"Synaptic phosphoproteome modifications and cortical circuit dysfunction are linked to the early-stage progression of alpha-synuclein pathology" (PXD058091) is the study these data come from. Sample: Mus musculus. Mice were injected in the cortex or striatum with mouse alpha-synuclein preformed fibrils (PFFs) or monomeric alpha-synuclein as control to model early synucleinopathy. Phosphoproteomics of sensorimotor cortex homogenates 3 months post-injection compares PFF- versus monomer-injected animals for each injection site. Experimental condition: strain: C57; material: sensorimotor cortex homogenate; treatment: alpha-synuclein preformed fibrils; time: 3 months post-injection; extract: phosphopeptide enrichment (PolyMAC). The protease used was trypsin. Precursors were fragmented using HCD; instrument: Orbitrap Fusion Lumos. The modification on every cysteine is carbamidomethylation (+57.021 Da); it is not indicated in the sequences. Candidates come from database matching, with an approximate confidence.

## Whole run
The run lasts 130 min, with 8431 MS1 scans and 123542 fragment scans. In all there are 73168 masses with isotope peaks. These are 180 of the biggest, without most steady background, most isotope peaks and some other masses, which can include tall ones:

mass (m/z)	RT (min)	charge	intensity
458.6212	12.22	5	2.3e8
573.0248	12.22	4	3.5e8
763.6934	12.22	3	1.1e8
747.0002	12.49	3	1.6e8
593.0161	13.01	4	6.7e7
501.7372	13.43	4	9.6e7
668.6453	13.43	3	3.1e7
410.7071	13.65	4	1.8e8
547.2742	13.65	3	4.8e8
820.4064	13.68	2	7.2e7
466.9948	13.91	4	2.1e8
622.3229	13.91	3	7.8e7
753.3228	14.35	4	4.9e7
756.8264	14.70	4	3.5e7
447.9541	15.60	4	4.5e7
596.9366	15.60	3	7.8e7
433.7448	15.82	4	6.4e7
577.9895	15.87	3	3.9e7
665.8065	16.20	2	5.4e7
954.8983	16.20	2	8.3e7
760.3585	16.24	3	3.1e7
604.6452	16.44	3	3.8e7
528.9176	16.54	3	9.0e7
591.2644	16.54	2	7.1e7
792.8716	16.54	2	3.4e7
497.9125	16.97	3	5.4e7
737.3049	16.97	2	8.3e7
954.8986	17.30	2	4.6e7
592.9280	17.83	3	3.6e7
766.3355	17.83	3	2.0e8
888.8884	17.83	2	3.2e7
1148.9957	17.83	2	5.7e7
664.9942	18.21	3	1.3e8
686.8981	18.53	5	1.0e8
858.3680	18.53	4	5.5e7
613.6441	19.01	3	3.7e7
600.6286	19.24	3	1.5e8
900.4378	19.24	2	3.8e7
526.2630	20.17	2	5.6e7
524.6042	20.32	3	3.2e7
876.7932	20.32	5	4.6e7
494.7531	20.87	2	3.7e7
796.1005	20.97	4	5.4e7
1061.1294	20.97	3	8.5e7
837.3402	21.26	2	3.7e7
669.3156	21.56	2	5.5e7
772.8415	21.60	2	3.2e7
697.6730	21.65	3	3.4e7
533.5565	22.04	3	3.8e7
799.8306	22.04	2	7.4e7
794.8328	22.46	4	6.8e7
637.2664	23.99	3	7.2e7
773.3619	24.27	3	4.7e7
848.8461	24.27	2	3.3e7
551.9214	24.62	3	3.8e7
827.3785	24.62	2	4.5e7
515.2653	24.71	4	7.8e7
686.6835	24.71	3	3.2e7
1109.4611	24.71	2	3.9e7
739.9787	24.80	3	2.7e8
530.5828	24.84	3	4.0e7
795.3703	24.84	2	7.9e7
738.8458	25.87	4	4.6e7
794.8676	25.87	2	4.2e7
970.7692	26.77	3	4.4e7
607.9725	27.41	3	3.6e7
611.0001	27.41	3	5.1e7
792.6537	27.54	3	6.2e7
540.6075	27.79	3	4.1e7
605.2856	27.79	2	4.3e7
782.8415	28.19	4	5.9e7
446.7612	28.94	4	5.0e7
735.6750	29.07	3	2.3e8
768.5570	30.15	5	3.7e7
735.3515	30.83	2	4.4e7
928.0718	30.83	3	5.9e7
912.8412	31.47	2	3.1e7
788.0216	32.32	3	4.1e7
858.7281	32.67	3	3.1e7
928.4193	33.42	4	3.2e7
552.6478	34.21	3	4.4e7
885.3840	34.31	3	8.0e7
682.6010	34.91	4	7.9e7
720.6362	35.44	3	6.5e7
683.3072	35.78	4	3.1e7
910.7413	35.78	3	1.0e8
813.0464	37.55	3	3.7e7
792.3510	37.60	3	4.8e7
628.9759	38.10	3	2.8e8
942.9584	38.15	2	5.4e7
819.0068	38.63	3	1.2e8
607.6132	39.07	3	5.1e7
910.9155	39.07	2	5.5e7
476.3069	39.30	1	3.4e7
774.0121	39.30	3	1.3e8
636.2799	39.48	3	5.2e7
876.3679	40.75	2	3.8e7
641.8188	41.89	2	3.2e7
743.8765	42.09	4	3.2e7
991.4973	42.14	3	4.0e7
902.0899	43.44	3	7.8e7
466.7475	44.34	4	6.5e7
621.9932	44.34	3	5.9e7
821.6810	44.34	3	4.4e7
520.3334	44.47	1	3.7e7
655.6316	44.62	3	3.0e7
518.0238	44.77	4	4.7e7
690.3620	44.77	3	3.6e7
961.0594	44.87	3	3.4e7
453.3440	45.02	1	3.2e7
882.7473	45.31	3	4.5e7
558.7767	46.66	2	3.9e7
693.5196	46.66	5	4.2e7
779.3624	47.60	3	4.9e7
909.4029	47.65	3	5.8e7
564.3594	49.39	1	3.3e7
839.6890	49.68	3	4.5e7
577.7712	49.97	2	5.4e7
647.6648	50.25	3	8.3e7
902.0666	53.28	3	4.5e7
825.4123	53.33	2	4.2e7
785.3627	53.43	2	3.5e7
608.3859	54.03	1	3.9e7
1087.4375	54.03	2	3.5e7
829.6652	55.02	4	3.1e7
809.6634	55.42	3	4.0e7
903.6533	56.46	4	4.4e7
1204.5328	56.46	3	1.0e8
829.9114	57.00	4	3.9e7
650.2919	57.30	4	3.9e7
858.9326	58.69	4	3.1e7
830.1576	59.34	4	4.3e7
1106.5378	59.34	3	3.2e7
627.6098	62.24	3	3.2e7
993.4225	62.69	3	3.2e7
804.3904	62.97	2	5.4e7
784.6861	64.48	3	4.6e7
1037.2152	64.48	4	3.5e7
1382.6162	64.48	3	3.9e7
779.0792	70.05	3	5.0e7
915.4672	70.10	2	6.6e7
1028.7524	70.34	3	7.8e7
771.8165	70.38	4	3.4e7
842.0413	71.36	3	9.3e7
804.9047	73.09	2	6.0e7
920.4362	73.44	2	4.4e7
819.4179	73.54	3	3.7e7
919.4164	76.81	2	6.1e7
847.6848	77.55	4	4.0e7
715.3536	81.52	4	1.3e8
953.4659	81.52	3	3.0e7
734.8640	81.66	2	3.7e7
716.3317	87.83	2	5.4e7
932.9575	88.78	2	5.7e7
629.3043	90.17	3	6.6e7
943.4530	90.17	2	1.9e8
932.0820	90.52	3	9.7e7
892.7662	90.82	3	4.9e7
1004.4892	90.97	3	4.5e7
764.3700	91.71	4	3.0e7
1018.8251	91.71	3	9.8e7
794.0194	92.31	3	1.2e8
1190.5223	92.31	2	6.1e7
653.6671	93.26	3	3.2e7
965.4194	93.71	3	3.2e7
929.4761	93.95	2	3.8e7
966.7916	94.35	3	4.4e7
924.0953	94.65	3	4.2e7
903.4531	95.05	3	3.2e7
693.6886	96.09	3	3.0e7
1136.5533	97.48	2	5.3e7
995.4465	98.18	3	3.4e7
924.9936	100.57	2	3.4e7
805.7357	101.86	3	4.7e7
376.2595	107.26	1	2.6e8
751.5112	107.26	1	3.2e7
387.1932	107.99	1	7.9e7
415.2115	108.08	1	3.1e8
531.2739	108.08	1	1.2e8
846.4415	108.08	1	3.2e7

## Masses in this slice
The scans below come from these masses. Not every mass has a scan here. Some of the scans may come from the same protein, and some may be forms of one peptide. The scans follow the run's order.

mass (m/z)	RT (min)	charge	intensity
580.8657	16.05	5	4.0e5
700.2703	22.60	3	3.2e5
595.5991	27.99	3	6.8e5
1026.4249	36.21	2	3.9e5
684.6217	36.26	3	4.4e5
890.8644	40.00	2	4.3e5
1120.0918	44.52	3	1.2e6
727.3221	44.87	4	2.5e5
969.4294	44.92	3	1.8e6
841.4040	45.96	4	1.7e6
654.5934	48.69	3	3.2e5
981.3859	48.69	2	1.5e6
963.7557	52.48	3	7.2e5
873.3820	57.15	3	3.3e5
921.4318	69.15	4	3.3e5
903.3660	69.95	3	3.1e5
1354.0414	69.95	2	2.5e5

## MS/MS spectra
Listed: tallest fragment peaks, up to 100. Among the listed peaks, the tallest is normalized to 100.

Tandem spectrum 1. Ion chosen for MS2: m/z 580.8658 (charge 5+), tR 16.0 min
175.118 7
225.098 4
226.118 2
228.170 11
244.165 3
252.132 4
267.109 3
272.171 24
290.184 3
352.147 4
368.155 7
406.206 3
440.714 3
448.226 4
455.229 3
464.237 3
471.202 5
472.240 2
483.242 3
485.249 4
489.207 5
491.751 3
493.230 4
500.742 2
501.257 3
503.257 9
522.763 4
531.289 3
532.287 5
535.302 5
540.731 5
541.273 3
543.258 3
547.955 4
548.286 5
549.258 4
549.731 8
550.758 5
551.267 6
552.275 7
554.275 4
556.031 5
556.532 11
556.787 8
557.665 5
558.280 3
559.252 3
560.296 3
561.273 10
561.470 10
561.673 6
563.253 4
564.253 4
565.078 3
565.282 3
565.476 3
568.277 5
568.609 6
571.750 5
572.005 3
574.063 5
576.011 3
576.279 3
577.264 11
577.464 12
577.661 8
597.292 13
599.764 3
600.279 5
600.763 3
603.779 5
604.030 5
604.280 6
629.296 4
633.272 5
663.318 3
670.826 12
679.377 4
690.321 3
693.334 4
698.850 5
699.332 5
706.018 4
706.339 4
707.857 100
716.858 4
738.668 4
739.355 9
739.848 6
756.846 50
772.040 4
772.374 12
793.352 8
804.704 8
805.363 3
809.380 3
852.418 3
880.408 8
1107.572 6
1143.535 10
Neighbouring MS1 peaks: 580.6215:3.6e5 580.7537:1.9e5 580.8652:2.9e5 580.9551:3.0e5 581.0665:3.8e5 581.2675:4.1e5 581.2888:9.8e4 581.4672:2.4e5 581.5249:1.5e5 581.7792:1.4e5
Annotation:
597.29 y11²⁺
670.83 y12²⁺
577.46 parent-NH3⁵⁺
577.26 parent-H2O⁵⁺
561.47 parent-H3PO4⁵⁺ M+1
561.27 parent-H3PO4⁵⁺
503.26 y5
739.36 y13²⁺
804.70 y21³⁺
577.66 parent-NH3⁵⁺ M+1
175.12 y1
568.61 y15³⁺ M+1
561.67 parent-H3PO4⁵⁺ M+2
568.28 y15³⁺
550.76 b10-H3PO4²⁺
489.21 b4
471.20 b4-H2O
225.10 b2
252.13 y5²⁺
485.25 y5-H2O
738.67 y19³⁺
663.32 b12-H3PO4²⁺
406.21 y4
Assignment: HSYTPTTSRS(ph)PQHFHRPGNEPSSGR
Confidence: 55%
Other contenders: HSYTPTTS(ph)RSPQHFHRPGNEPSSGR, probability 10%; HSYTPT(ph)TSRSPQHFHRPGNEPSSGR, probability 10%; HSYT(ph)PTTSRSPQHFHRPGNEPSSGR, probability 5%
The peaks do not settle the modification site.
Protein: a variant or close relative of Actin-binding LIM protein 1 (Ablim1, Q8K4G5)

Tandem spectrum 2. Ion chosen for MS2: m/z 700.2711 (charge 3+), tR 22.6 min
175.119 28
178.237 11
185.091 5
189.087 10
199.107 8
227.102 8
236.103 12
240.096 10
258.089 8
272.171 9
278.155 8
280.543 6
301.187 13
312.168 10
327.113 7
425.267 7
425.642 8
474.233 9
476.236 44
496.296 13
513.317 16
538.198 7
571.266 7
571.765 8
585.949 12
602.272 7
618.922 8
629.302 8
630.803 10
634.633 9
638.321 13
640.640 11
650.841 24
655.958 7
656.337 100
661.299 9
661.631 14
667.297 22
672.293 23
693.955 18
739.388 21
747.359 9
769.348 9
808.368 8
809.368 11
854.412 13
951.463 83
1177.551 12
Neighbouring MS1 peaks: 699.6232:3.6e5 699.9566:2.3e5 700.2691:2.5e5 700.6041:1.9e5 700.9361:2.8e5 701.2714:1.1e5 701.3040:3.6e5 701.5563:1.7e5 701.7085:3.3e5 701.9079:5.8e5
Annotation:
951.46 y8
476.24 y8²⁺
175.12 y1
739.39 y6
496.30 y4
854.41 y7
1177.55 y10
630.80 y11-H3PO4²⁺
189.09 b2
425.27 y3
Assignment: STS(ph)PCQT(ph)PEPDNEAHIR
Confidence: 95%
Protein: Ubiquitin carboxyl-terminal hydrolase 20 (Usp20, Q8C6M1)

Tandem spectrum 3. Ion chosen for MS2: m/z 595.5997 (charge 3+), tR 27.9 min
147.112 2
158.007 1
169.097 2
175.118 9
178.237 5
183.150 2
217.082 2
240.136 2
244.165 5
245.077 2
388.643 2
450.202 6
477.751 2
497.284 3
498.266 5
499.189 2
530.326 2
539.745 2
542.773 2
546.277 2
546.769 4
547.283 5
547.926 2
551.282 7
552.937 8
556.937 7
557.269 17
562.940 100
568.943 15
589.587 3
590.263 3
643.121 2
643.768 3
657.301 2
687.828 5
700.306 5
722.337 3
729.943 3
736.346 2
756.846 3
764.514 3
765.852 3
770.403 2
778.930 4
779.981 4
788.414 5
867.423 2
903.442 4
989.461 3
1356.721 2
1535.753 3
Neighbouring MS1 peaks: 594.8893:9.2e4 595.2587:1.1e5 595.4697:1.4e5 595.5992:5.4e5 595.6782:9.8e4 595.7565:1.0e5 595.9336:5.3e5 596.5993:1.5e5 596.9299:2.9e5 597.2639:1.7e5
Annotation:
562.94 parent-H3PO4³⁺
175.12 y1
450.20 b8-H3PO4²⁺
687.83 y11²⁺
700.31 b12-H3PO4²⁺
788.41 y6
903.44 y7
756.85 b13-H3PO4²⁺
643.77 b11-H3PO4²⁺
722.34 y12-H3PO4²⁺
765.85 y13-H3PO4²⁺
499.19 b8²⁺
770.40 y6-H2O
217.08 ED-CO internal
530.33 y4
245.08 ED internal
Assignment: RSS(ph)GREEDEEELLR
Confidence: 90%
Other contenders: RS(ph)SGREEDEEELLR, probability 10%
The peaks do not settle the modification site.
Protein: Actin-binding LIM protein 1 (Ablim1, Q8K4G5)

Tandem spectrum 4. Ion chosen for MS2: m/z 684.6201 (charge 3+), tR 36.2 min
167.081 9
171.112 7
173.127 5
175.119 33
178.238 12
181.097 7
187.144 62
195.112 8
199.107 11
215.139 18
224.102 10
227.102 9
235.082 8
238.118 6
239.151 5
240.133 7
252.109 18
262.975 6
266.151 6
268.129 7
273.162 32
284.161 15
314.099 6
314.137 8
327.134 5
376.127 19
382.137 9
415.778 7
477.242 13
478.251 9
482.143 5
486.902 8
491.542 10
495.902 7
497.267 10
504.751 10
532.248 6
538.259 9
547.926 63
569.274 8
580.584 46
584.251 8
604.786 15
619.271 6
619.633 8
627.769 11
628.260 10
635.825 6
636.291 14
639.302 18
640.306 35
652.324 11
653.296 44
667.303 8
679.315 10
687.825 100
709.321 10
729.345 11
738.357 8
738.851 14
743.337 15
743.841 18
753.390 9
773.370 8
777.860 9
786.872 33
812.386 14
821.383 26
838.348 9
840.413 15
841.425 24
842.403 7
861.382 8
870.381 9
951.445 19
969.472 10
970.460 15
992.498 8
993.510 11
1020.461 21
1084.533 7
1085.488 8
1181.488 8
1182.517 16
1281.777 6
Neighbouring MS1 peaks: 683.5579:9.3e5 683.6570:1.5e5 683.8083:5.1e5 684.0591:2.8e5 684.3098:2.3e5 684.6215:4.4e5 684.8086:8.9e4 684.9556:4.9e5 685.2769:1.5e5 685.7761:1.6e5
Annotation:
687.83 y12-H3PO4²⁺
187.14 a2
786.87 y14-H3PO4²⁺
175.12 y1
273.16 y4²⁺
639.30 y11-H3PO4²⁺
215.14 b2
284.16 b3-H3PO4
604.79 y10²⁺
504.75 y8²⁺
382.14 b3
870.38 y15-H3PO4²⁺
738.36 y13-H3PO4²⁺
569.27 y9²⁺
Assignment: TLS(ph)PTPS(ph)AEGYQDVRDR
Confidence: 98%
Protein: Actin-binding LIM protein 1 (Ablim1, Q8K4G5)

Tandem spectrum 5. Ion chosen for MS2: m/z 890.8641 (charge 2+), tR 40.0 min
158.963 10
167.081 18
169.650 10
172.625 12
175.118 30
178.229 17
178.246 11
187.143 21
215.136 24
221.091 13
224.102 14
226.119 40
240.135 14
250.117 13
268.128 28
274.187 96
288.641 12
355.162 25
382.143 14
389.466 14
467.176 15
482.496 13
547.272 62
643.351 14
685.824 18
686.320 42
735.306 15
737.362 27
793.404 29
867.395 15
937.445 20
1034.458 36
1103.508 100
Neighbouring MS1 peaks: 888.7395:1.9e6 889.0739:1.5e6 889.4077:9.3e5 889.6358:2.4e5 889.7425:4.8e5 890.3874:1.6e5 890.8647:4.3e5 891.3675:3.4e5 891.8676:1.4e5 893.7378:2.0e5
Relative to scan 4, this peptide measures about 271.12 Da lighter. Recurring here: scan 4's b2, b3 and y1.
Annotation:
1103.51 y10-H3PO4
274.19 y2
175.12 y1
737.36 y6
215.14 b2
187.14 a2
937.45 y8
382.14 b3
Assignment: TLS(ph)PTPS(ph)AEGYQDVR
Confidence: 85%
Other contenders: TLSPT(ph)PS(ph)AEGYQDVR, probability 5%
The peaks do not settle the modification site.
Protein: Actin-binding LIM protein 1 (Ablim1, Q8K4G5)

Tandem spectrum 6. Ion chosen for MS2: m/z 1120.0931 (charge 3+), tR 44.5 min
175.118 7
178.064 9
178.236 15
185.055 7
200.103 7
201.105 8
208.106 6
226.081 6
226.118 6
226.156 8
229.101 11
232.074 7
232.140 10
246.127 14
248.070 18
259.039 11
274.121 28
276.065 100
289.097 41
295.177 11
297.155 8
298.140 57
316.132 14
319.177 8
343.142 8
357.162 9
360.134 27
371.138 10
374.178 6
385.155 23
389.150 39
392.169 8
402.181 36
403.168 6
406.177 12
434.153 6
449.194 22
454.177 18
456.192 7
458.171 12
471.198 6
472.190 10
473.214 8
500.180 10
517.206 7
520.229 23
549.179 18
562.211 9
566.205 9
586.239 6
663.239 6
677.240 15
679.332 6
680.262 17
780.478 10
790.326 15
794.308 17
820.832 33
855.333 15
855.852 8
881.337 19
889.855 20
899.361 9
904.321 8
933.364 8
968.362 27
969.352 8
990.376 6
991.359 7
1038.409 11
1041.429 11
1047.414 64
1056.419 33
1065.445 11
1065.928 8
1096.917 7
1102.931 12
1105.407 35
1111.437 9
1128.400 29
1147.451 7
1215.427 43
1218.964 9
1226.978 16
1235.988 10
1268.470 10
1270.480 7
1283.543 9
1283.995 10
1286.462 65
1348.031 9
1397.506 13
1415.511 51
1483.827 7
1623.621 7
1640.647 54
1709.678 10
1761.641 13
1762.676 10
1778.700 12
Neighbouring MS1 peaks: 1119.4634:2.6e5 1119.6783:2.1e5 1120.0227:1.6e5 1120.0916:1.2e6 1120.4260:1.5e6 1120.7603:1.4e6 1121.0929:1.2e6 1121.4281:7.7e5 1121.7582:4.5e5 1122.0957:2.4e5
Annotation:
276.07 b2
1286.46 y12
1640.65 y15
1415.51 y13
1215.43 y11
289.10 CQ internal
389.15 b3
402.18 LCQ internal
1105.41 y20²⁺
1056.42 y20-H3PO4²⁺
820.83 y15²⁺
1128.40 y10
274.12 CL internal
968.36 y9
360.13 CAQ internal
520.23 y5
449.19 y4
881.34 y8
248.07 a2
549.18 b4
794.31 y7
680.26 y6
855.33 y16-H3PO4²⁺
790.33 b6
677.24 b5
246.13 CL-CO internal
316.13 PMS internal
1397.51 y13-H2O
229.10 PM internal
371.14 b3-H2O
1235.99 y23-H3PO4²⁺
232.14 y2
1709.68 y16-H3PO4
1268.47 y12-H2O
357.16 QPM internal
562.21 CLCQ internal
392.17 y3
226.16 PK internal
473.21 QLCA internal
201.11 PM-CO internal
297.16 AQP internal
904.32 y16²⁺
200.10 AQ internal
1623.62 y15-NH3
175.12 y1
232.07 CA internal
1096.92 y20-NH3²⁺
991.36 y18²⁺
226.12 QP internal
434.15 CLC internal
663.24 y6-NH3
Assignment: DCLCQLCAQPMSSS(ph)PKEASCSSNCAGCGR
Confidence: 95%
Protein: Actin-binding LIM protein 1 (Ablim1, Q8K4G5)

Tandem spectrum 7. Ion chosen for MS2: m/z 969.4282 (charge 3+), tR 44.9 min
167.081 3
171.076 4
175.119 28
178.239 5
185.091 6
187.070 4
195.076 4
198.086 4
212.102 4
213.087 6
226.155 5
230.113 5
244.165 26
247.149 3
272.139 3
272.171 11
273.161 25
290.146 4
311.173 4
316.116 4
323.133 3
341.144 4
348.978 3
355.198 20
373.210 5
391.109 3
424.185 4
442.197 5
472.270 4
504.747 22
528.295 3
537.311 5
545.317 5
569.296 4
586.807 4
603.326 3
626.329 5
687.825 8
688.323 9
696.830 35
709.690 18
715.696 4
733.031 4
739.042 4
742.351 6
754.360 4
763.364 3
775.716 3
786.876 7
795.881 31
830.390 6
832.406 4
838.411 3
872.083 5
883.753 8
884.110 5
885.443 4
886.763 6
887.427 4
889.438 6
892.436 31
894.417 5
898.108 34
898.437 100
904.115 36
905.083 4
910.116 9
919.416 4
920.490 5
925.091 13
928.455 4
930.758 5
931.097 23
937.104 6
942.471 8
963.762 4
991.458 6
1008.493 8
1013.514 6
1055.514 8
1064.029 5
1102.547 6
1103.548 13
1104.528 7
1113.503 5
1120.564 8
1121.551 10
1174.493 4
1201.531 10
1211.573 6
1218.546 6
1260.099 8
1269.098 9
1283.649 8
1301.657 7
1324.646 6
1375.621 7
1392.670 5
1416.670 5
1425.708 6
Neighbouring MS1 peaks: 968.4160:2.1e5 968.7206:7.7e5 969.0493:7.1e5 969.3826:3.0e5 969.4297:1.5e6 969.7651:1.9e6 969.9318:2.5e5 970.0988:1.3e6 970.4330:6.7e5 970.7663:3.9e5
Annotation:
696.83 y12²⁺
795.88 y14²⁺
175.12 y1
273.16 y4²⁺
504.75 y8²⁺
688.32 y12-NH3²⁺
687.83 y12-H2O²⁺
1008.49 y8
1375.62 y12-NH3
786.88 y14-H2O²⁺
991.46 y8-NH3
830.39 y15-H3PO4²⁺
1218.55 b11-H3PO4
1064.03 y19-H3PO4²⁺
545.32 y4
442.20 PSAEG internal
290.15 y2
963.76 parent-NH3³⁺
311.17 b3-H2O
198.09 b2-H2O
528.30 y4-NH3
272.14 y2-H2O
Assignment: QSLGES(ph)PRTLS(ph)PTPSAEGYQDVRDR
Confidence: 40%
Other contenders: QS(ph)LGESPRTLS(ph)PTPSAEGYQDVRDR, probability 30%; QSLGES(ph)PRTLSPT(ph)PSAEGYQDVRDR, probability 5%
The peaks do not settle the modification site.
Protein: Actin-binding LIM protein 1 (Ablim1, Q8K4G5), if the peptide is right

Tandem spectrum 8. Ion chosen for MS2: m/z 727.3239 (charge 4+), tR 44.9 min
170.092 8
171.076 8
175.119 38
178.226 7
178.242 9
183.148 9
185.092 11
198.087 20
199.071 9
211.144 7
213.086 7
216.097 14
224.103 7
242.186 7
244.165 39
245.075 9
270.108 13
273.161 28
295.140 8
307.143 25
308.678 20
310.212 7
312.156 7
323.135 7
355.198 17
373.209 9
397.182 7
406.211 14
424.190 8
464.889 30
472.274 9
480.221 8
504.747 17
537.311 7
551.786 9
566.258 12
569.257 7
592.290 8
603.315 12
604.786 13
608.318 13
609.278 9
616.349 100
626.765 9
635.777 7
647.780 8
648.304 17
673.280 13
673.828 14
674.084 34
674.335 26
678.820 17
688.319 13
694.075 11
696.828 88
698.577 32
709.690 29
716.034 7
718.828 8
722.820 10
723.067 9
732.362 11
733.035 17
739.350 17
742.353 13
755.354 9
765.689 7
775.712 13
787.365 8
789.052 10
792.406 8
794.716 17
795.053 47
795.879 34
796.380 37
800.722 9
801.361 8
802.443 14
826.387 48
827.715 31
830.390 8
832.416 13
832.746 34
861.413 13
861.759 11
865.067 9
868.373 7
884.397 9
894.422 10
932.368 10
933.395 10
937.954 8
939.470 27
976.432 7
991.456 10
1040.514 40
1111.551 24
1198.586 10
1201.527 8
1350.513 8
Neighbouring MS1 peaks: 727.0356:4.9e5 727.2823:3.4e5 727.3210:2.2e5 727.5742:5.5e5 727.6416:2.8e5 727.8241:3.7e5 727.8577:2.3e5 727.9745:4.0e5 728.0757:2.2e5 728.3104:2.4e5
Against scan 4, the neutral mass is about 854.43 Da heavier. Recurring here: scan 4's y1, y4²⁺, y8²⁺ and y10²⁺.
Annotation:
696.83 y12²⁺
175.12 y1
796.38 y14²⁺ M+1
795.88 y14²⁺
464.89 y12³⁺
273.16 y4²⁺
198.09 b2-H2O
648.30 y11²⁺
504.75 y8²⁺
216.10 b2
604.79 y10²⁺
742.35 y19³⁺
688.32 y12-NH3²⁺
566.26 b10-H2O²⁺
991.46 y8-NH3
722.82 parent-H2O⁴⁺
723.07 parent-NH3⁴⁺
199.07 b2-NH3
830.39 y15-H3PO4²⁺
787.37 y14-NH3²⁺
312.16 b3-NH3
Assignment: QSLGES(ph)PRTLS(ph)PTPSAEGYQDVRDR
Confidence: 80%
Other contenders: QSLGESPRT(ph)LS(ph)PTPSAEGYQDVRDR, probability 5%
The peaks do not settle the modification site.
Protein: Actin-binding LIM protein 1 (Ablim1, Q8K4G5)
Apparently also in the isolation window: AGAGSATLSMAYAGAR, 2+, precursor 727.86. Ions: y6 608.32, y7 739.35, y8 826.39, y9 939.47, y10 1040.51, y11 1111.55, y12 1198.59

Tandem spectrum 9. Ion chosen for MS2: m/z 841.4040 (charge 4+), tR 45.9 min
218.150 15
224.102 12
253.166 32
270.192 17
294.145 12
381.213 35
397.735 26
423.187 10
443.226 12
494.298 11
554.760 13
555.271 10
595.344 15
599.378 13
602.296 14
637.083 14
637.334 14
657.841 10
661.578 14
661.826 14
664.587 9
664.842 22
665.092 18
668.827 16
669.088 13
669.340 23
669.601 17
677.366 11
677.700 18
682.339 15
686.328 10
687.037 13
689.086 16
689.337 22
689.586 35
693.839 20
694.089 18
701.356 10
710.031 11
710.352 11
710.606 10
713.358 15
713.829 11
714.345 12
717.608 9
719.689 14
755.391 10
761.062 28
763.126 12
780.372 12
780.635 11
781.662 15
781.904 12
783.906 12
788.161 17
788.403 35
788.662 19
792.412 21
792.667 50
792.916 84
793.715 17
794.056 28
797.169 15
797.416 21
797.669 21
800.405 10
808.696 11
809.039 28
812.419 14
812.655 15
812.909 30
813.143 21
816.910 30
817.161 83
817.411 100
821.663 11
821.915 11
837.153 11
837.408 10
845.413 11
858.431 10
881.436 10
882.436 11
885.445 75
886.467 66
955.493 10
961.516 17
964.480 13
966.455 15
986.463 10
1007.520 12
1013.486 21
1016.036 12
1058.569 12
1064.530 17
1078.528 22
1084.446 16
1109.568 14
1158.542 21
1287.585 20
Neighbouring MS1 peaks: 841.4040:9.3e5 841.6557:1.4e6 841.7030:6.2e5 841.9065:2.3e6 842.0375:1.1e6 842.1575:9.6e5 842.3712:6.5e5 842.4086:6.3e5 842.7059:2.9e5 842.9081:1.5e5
Annotation:
817.41 parent-H3PO4⁴⁺ M+2
817.16 parent-H3PO4⁴⁺ M+1
381.21 y3
253.17 b2-NH3
816.91 parent-H3PO4⁴⁺
397.74 b7-H3PO4²⁺
1078.53 b19²⁺
1287.59 b23²⁺
270.19 b2
595.34 y5
218.15 y2
1109.57 y11-H3PO4
602.30 y17³⁺
554.76 b9²⁺
837.15 parent-NH3⁴⁺
494.30 y4
837.41 parent-NH3⁴⁺ M+1
955.49 y9-H3PO4
Assignment: LRPTRTS(ph)SESIYSRPGSSIPGS(ph)PGHTIYAK
Confidence: 40%
Other contenders: LRPT(ph)RTSSESIYSRPGSSIPGS(ph)PGHTIYAK, probability 15%; LRPTRT(ph)SSESIYSRPGSSIPGS(ph)PGHTIYAK, probability 15%; LRPTRTSS(ph)ESIYSRPGSSIPGS(ph)PGHTIYAK, probability 5%
The peaks do not settle the modification site.
Protein: a variant or close relative of Actin-binding LIM protein 1 (Ablim1, Q8K4G5), if the peptide is right

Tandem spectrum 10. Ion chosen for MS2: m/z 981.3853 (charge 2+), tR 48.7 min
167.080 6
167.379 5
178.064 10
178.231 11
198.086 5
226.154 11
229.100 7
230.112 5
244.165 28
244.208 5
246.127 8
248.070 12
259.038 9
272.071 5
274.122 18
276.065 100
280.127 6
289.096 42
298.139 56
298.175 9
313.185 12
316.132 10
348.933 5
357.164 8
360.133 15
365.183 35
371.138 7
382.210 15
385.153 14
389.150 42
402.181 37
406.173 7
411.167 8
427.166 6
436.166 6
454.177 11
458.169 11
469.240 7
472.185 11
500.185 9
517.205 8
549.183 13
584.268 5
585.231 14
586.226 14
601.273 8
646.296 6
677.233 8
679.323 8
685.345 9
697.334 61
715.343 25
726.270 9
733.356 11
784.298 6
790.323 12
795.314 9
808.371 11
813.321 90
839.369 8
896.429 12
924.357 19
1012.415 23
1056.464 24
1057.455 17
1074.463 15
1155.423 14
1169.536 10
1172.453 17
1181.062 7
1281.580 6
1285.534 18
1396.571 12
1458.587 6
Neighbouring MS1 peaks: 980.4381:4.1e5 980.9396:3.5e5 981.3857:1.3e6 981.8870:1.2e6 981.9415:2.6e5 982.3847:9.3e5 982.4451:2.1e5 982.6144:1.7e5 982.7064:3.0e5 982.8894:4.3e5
Relative to scan 6, this peptide measures about 1396.50 Da lighter. Recurring here: scan 6's b2, b3, b4, b5 and b6.
Annotation:
276.07 b2
813.32 y7
289.10 CQ internal
389.15 b3
402.18 LCQ internal
244.17 y2
715.34 y7-H3PO4
1012.42 y9
924.36 y8-NH3
1285.53 y11
274.12 CL internal
1172.45 y10
360.13 CAQ internal
1074.46 y10-H3PO4
1155.42 y10-NH3
585.23 y5
549.18 b4
248.07 a2
790.32 b6
313.19 y3-H3PO4
1396.57 y12-NH3
226.15 y2-H2O
316.13 PMS internal
795.31 y7-H2O
411.17 y3
246.13 CL-CO internal
677.23 b5
229.10 PM internal
371.14 b3-H2O
Assignment: DCLCQLCAQPMSSS(ph)PK
Confidence: 98%
Protein: Actin-binding LIM protein 1 (Ablim1, Q8K4G5)

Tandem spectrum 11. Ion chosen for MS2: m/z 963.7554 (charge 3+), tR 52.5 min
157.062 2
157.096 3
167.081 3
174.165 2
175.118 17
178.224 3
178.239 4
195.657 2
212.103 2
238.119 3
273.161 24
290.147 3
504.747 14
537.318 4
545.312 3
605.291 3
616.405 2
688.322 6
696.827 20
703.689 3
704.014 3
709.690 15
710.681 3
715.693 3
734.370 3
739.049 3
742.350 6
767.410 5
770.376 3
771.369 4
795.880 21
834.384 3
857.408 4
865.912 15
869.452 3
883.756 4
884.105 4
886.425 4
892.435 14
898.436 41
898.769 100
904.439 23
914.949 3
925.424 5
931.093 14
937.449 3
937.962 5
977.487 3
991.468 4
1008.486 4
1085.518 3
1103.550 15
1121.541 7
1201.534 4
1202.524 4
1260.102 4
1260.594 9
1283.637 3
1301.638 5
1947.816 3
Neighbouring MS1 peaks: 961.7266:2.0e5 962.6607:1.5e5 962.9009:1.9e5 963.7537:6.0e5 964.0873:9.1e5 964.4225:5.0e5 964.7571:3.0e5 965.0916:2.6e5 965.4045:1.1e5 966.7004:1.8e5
Annotation:
273.16 y4²⁺
795.88 y14²⁺
696.83 y12²⁺
175.12 y1
504.75 y8²⁺
931.09 parent-H3PO4³⁺
688.32 y12-NH3²⁺
991.47 y8-NH3
771.37 y6-NH3
1008.49 y8
1201.53 b11-H3PO4
290.15 y2
937.45 y17-H3PO4²⁺
545.31 y4
Assignment: (pyro)-QSLGES(ph)PRTLS(ph)PTPSAEGYQDVRDR
Confidence: 35%
Other contenders: (pyro)-QS(ph)LGESPRTLS(ph)PTPSAEGYQDVRDR, probability 35%
The peaks do not settle the modification site.
Protein: Actin-binding LIM protein 1 (Ablim1, Q8K4G5), if the peptide is right

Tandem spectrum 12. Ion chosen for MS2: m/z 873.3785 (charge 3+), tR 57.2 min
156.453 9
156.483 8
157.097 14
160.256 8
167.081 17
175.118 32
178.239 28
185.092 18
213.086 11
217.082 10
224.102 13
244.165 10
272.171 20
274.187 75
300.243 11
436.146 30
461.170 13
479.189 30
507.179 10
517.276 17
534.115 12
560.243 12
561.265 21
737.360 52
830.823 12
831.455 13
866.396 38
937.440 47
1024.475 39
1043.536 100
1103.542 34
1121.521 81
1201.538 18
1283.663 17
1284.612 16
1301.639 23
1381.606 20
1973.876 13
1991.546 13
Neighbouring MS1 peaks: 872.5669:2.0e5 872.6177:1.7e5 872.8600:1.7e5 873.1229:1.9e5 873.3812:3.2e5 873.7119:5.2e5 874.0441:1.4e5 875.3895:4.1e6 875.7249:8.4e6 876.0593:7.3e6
Annotation:
1121.52 y10
274.19 y2
737.36 y6
937.44 y8
1024.48 y9
866.40 y7
175.12 y1
479.19 TLS(ph)P internal
561.27 y10²⁺
1201.54 b11-H3PO4
185.09 PS internal
517.28 y4
167.08 PS-H2O internal
157.10 PS-CO internal
Assignment: (pyro)-QSLGES(ph)PRTLS(ph)PTPSAEGYQDVR
Confidence: 40%
Other contenders: (pyro)-QS(ph)LGESPRTLS(ph)PTPSAEGYQDVR, probability 15%; (pyro)-QS(ph)LGES(ph)PRTLSPTPSAEGYQDVR, probability 15%; (pyro)-QSLGES(ph)PRT(ph)LSPTPSAEGYQDVR, probability 5%
The peaks do not settle the modification site.
Protein: Actin-binding LIM protein 1 (Ablim1, Q8K4G5), if the peptide is right

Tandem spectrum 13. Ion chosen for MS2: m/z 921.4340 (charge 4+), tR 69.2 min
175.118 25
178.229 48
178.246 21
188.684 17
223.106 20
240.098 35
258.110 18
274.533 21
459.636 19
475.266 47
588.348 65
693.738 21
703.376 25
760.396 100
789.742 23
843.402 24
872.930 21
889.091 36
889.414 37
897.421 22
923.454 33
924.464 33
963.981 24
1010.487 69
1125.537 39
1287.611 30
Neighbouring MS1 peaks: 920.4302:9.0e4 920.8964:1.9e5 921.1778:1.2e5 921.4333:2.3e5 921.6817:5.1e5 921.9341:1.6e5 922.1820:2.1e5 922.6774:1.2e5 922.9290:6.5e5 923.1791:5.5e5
Annotation:
760.40 y8
1010.49 y10
588.35 y6
475.27 y5
924.46 y9 M+1
923.45 y9
1287.61 y12
175.12 y1
703.38 y7
872.93 b16²⁺
258.11 b3-H3PO4
Assignment: TS(ph)SLPGYGKNGLHRPVSTDFAQYNSYGDISGGVR as its M+2 isotope
Confidence: 30%
Other contenders: TSS(ph)LPGYGKNGLHRPVSTDFAQYNSYGDISGGVR as its M+2 isotope, probability 20%; T(ph)SSLPGYGKNGLHRPVSTDFAQYNSYGDISGGVR as its M+2 isotope, probability 15%; T(ph)SSLPGYGKNGLHRPVSTDFAQYN(deam)SYGDISGGVR as its M+1 isotope, probability 10%
Protein: Actin-binding LIM protein 1 (Ablim1, Q8K4G5), if the peptide is right

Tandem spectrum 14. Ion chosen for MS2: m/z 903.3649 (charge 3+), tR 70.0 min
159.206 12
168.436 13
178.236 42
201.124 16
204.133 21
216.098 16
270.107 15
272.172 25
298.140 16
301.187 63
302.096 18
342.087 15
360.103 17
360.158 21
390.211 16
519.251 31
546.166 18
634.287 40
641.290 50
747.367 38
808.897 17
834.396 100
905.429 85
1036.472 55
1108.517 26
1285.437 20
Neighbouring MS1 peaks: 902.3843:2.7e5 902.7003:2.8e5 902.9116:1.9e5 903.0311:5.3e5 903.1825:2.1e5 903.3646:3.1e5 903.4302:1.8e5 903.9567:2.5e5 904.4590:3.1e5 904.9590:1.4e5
Annotation:
834.40 y7
905.43 y8
1036.47 y9
641.29 b6-H3PO4
634.29 y5
747.37 y6
519.25 y4
302.10 DAD internal
360.10 DED internal
201.12 SL internal
216.10 b2
390.21 y3
Assignment: TNS(ph)EQVDEDADVDTAMASLDEQSR as its M+2 isotope
Confidence: 60%
Other contenders: TNSEQVDEDADVDT(ph)AMASLDEQSR as its M+2 isotope, probability 20%; T(ph)NSEQVDEDADVDTAMASLDEQSR as its M+2 isotope, probability 5%
The peaks do not settle the modification site.
Protein: Ubiquitin carboxyl-terminal hydrolase 20 (Usp20, Q8C6M1)

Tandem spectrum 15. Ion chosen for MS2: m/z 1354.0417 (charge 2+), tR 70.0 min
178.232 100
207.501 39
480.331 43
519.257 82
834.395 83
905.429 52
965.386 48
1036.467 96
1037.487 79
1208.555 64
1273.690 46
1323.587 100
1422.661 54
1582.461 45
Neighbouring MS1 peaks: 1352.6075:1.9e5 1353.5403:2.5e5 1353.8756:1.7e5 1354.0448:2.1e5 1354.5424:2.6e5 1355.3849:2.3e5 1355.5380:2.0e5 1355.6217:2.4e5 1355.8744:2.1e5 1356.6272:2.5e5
Annotation:
1323.59 y12
1036.47 y9
834.40 y7
519.26 y4
1208.56 y11
1422.66 y13
905.43 y8
Assignment: TNS(ph)EQVDEDADVDTAMASLDEQSR as its M+1 isotope
Confidence: 45%
Other contenders: T(ph)NSEQVDEDADVDTAMASLDEQSR as its M+1 isotope, probability 40%
The peaks do not settle the modification site.
Protein: Ubiquitin carboxyl-terminal hydrolase 20 (Usp20, Q8C6M1)

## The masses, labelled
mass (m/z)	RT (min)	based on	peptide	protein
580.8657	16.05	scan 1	HSYTPTTSRS(ph)PQHFHRPGNEPSSGR (site uncertain)	a variant or close relative of Ablim1
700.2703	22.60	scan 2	STS(ph)PCQT(ph)PEPDNEAHIR	Usp20
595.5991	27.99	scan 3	RSS(ph)GREEDEEELLR (site uncertain)	Ablim1
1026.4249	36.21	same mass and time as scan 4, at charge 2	TLS(ph)PTPS(ph)AEGYQDVRDR	Ablim1
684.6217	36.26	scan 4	TLS(ph)PTPS(ph)AEGYQDVRDR	Ablim1
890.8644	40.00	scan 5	TLS(ph)PTPS(ph)AEGYQDVR (site uncertain)	Ablim1
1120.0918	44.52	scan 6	DCLCQLCAQPMSSS(ph)PKEASCSSNCAGCGR	Ablim1
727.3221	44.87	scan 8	QSLGES(ph)PRTLS(ph)PTPSAEGYQDVRDR (site uncertain)	Ablim1
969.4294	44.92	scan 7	QSLGES(ph)PRTLS(ph)PTPSAEGYQDVRDR (only a guess)	Ablim1, if the peptide is right
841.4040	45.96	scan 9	LRPTRTS(ph)SESIYSRPGSSIPGS(ph)PGHTIYAK (only a guess)	a variant or close relative of Ablim1, if the peptide is right
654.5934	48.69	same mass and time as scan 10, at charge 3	DCLCQLCAQPMSSS(ph)PK	Ablim1
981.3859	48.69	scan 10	DCLCQLCAQPMSSS(ph)PK	Ablim1
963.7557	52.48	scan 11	(pyro)-QSLGES(ph)PRTLS(ph)PTPSAEGYQDVRDR (only a guess)	Ablim1, if the peptide is right
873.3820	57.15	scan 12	(pyro)-QSLGES(ph)PRTLS(ph)PTPSAEGYQDVR (only a guess)	Ablim1, if the peptide is right
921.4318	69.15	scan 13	TS(ph)SLPGYGKNGLHRPVSTDFAQYNSYGDISGGVR as its M+2 isotope (only a guess)	Ablim1, if the peptide is right
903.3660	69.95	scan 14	TNS(ph)EQVDEDADVDTAMASLDEQSR as its M+2 isotope (site uncertain)	Usp20
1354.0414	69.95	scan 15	TNS(ph)EQVDEDADVDTAMASLDEQSR as its M+1 isotope (site uncertain)	Usp20

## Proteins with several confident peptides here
- Scans 1, 3, 4, 5, 6, 8 and 10: 7 peptides of Actin-binding LIM protein 1 (Ablim1, Q8K4G5) or of its close relatives. Scans 7, 9, 11, 12 and 13 may belong here too.
- Scans 2, 14 and 15: 2 peptides of Ubiquitin carboxyl-terminal hydrolase 20 (Usp20, Q8C6M1). These scans cover residues 340-363 and 372-388 of its 916 residues.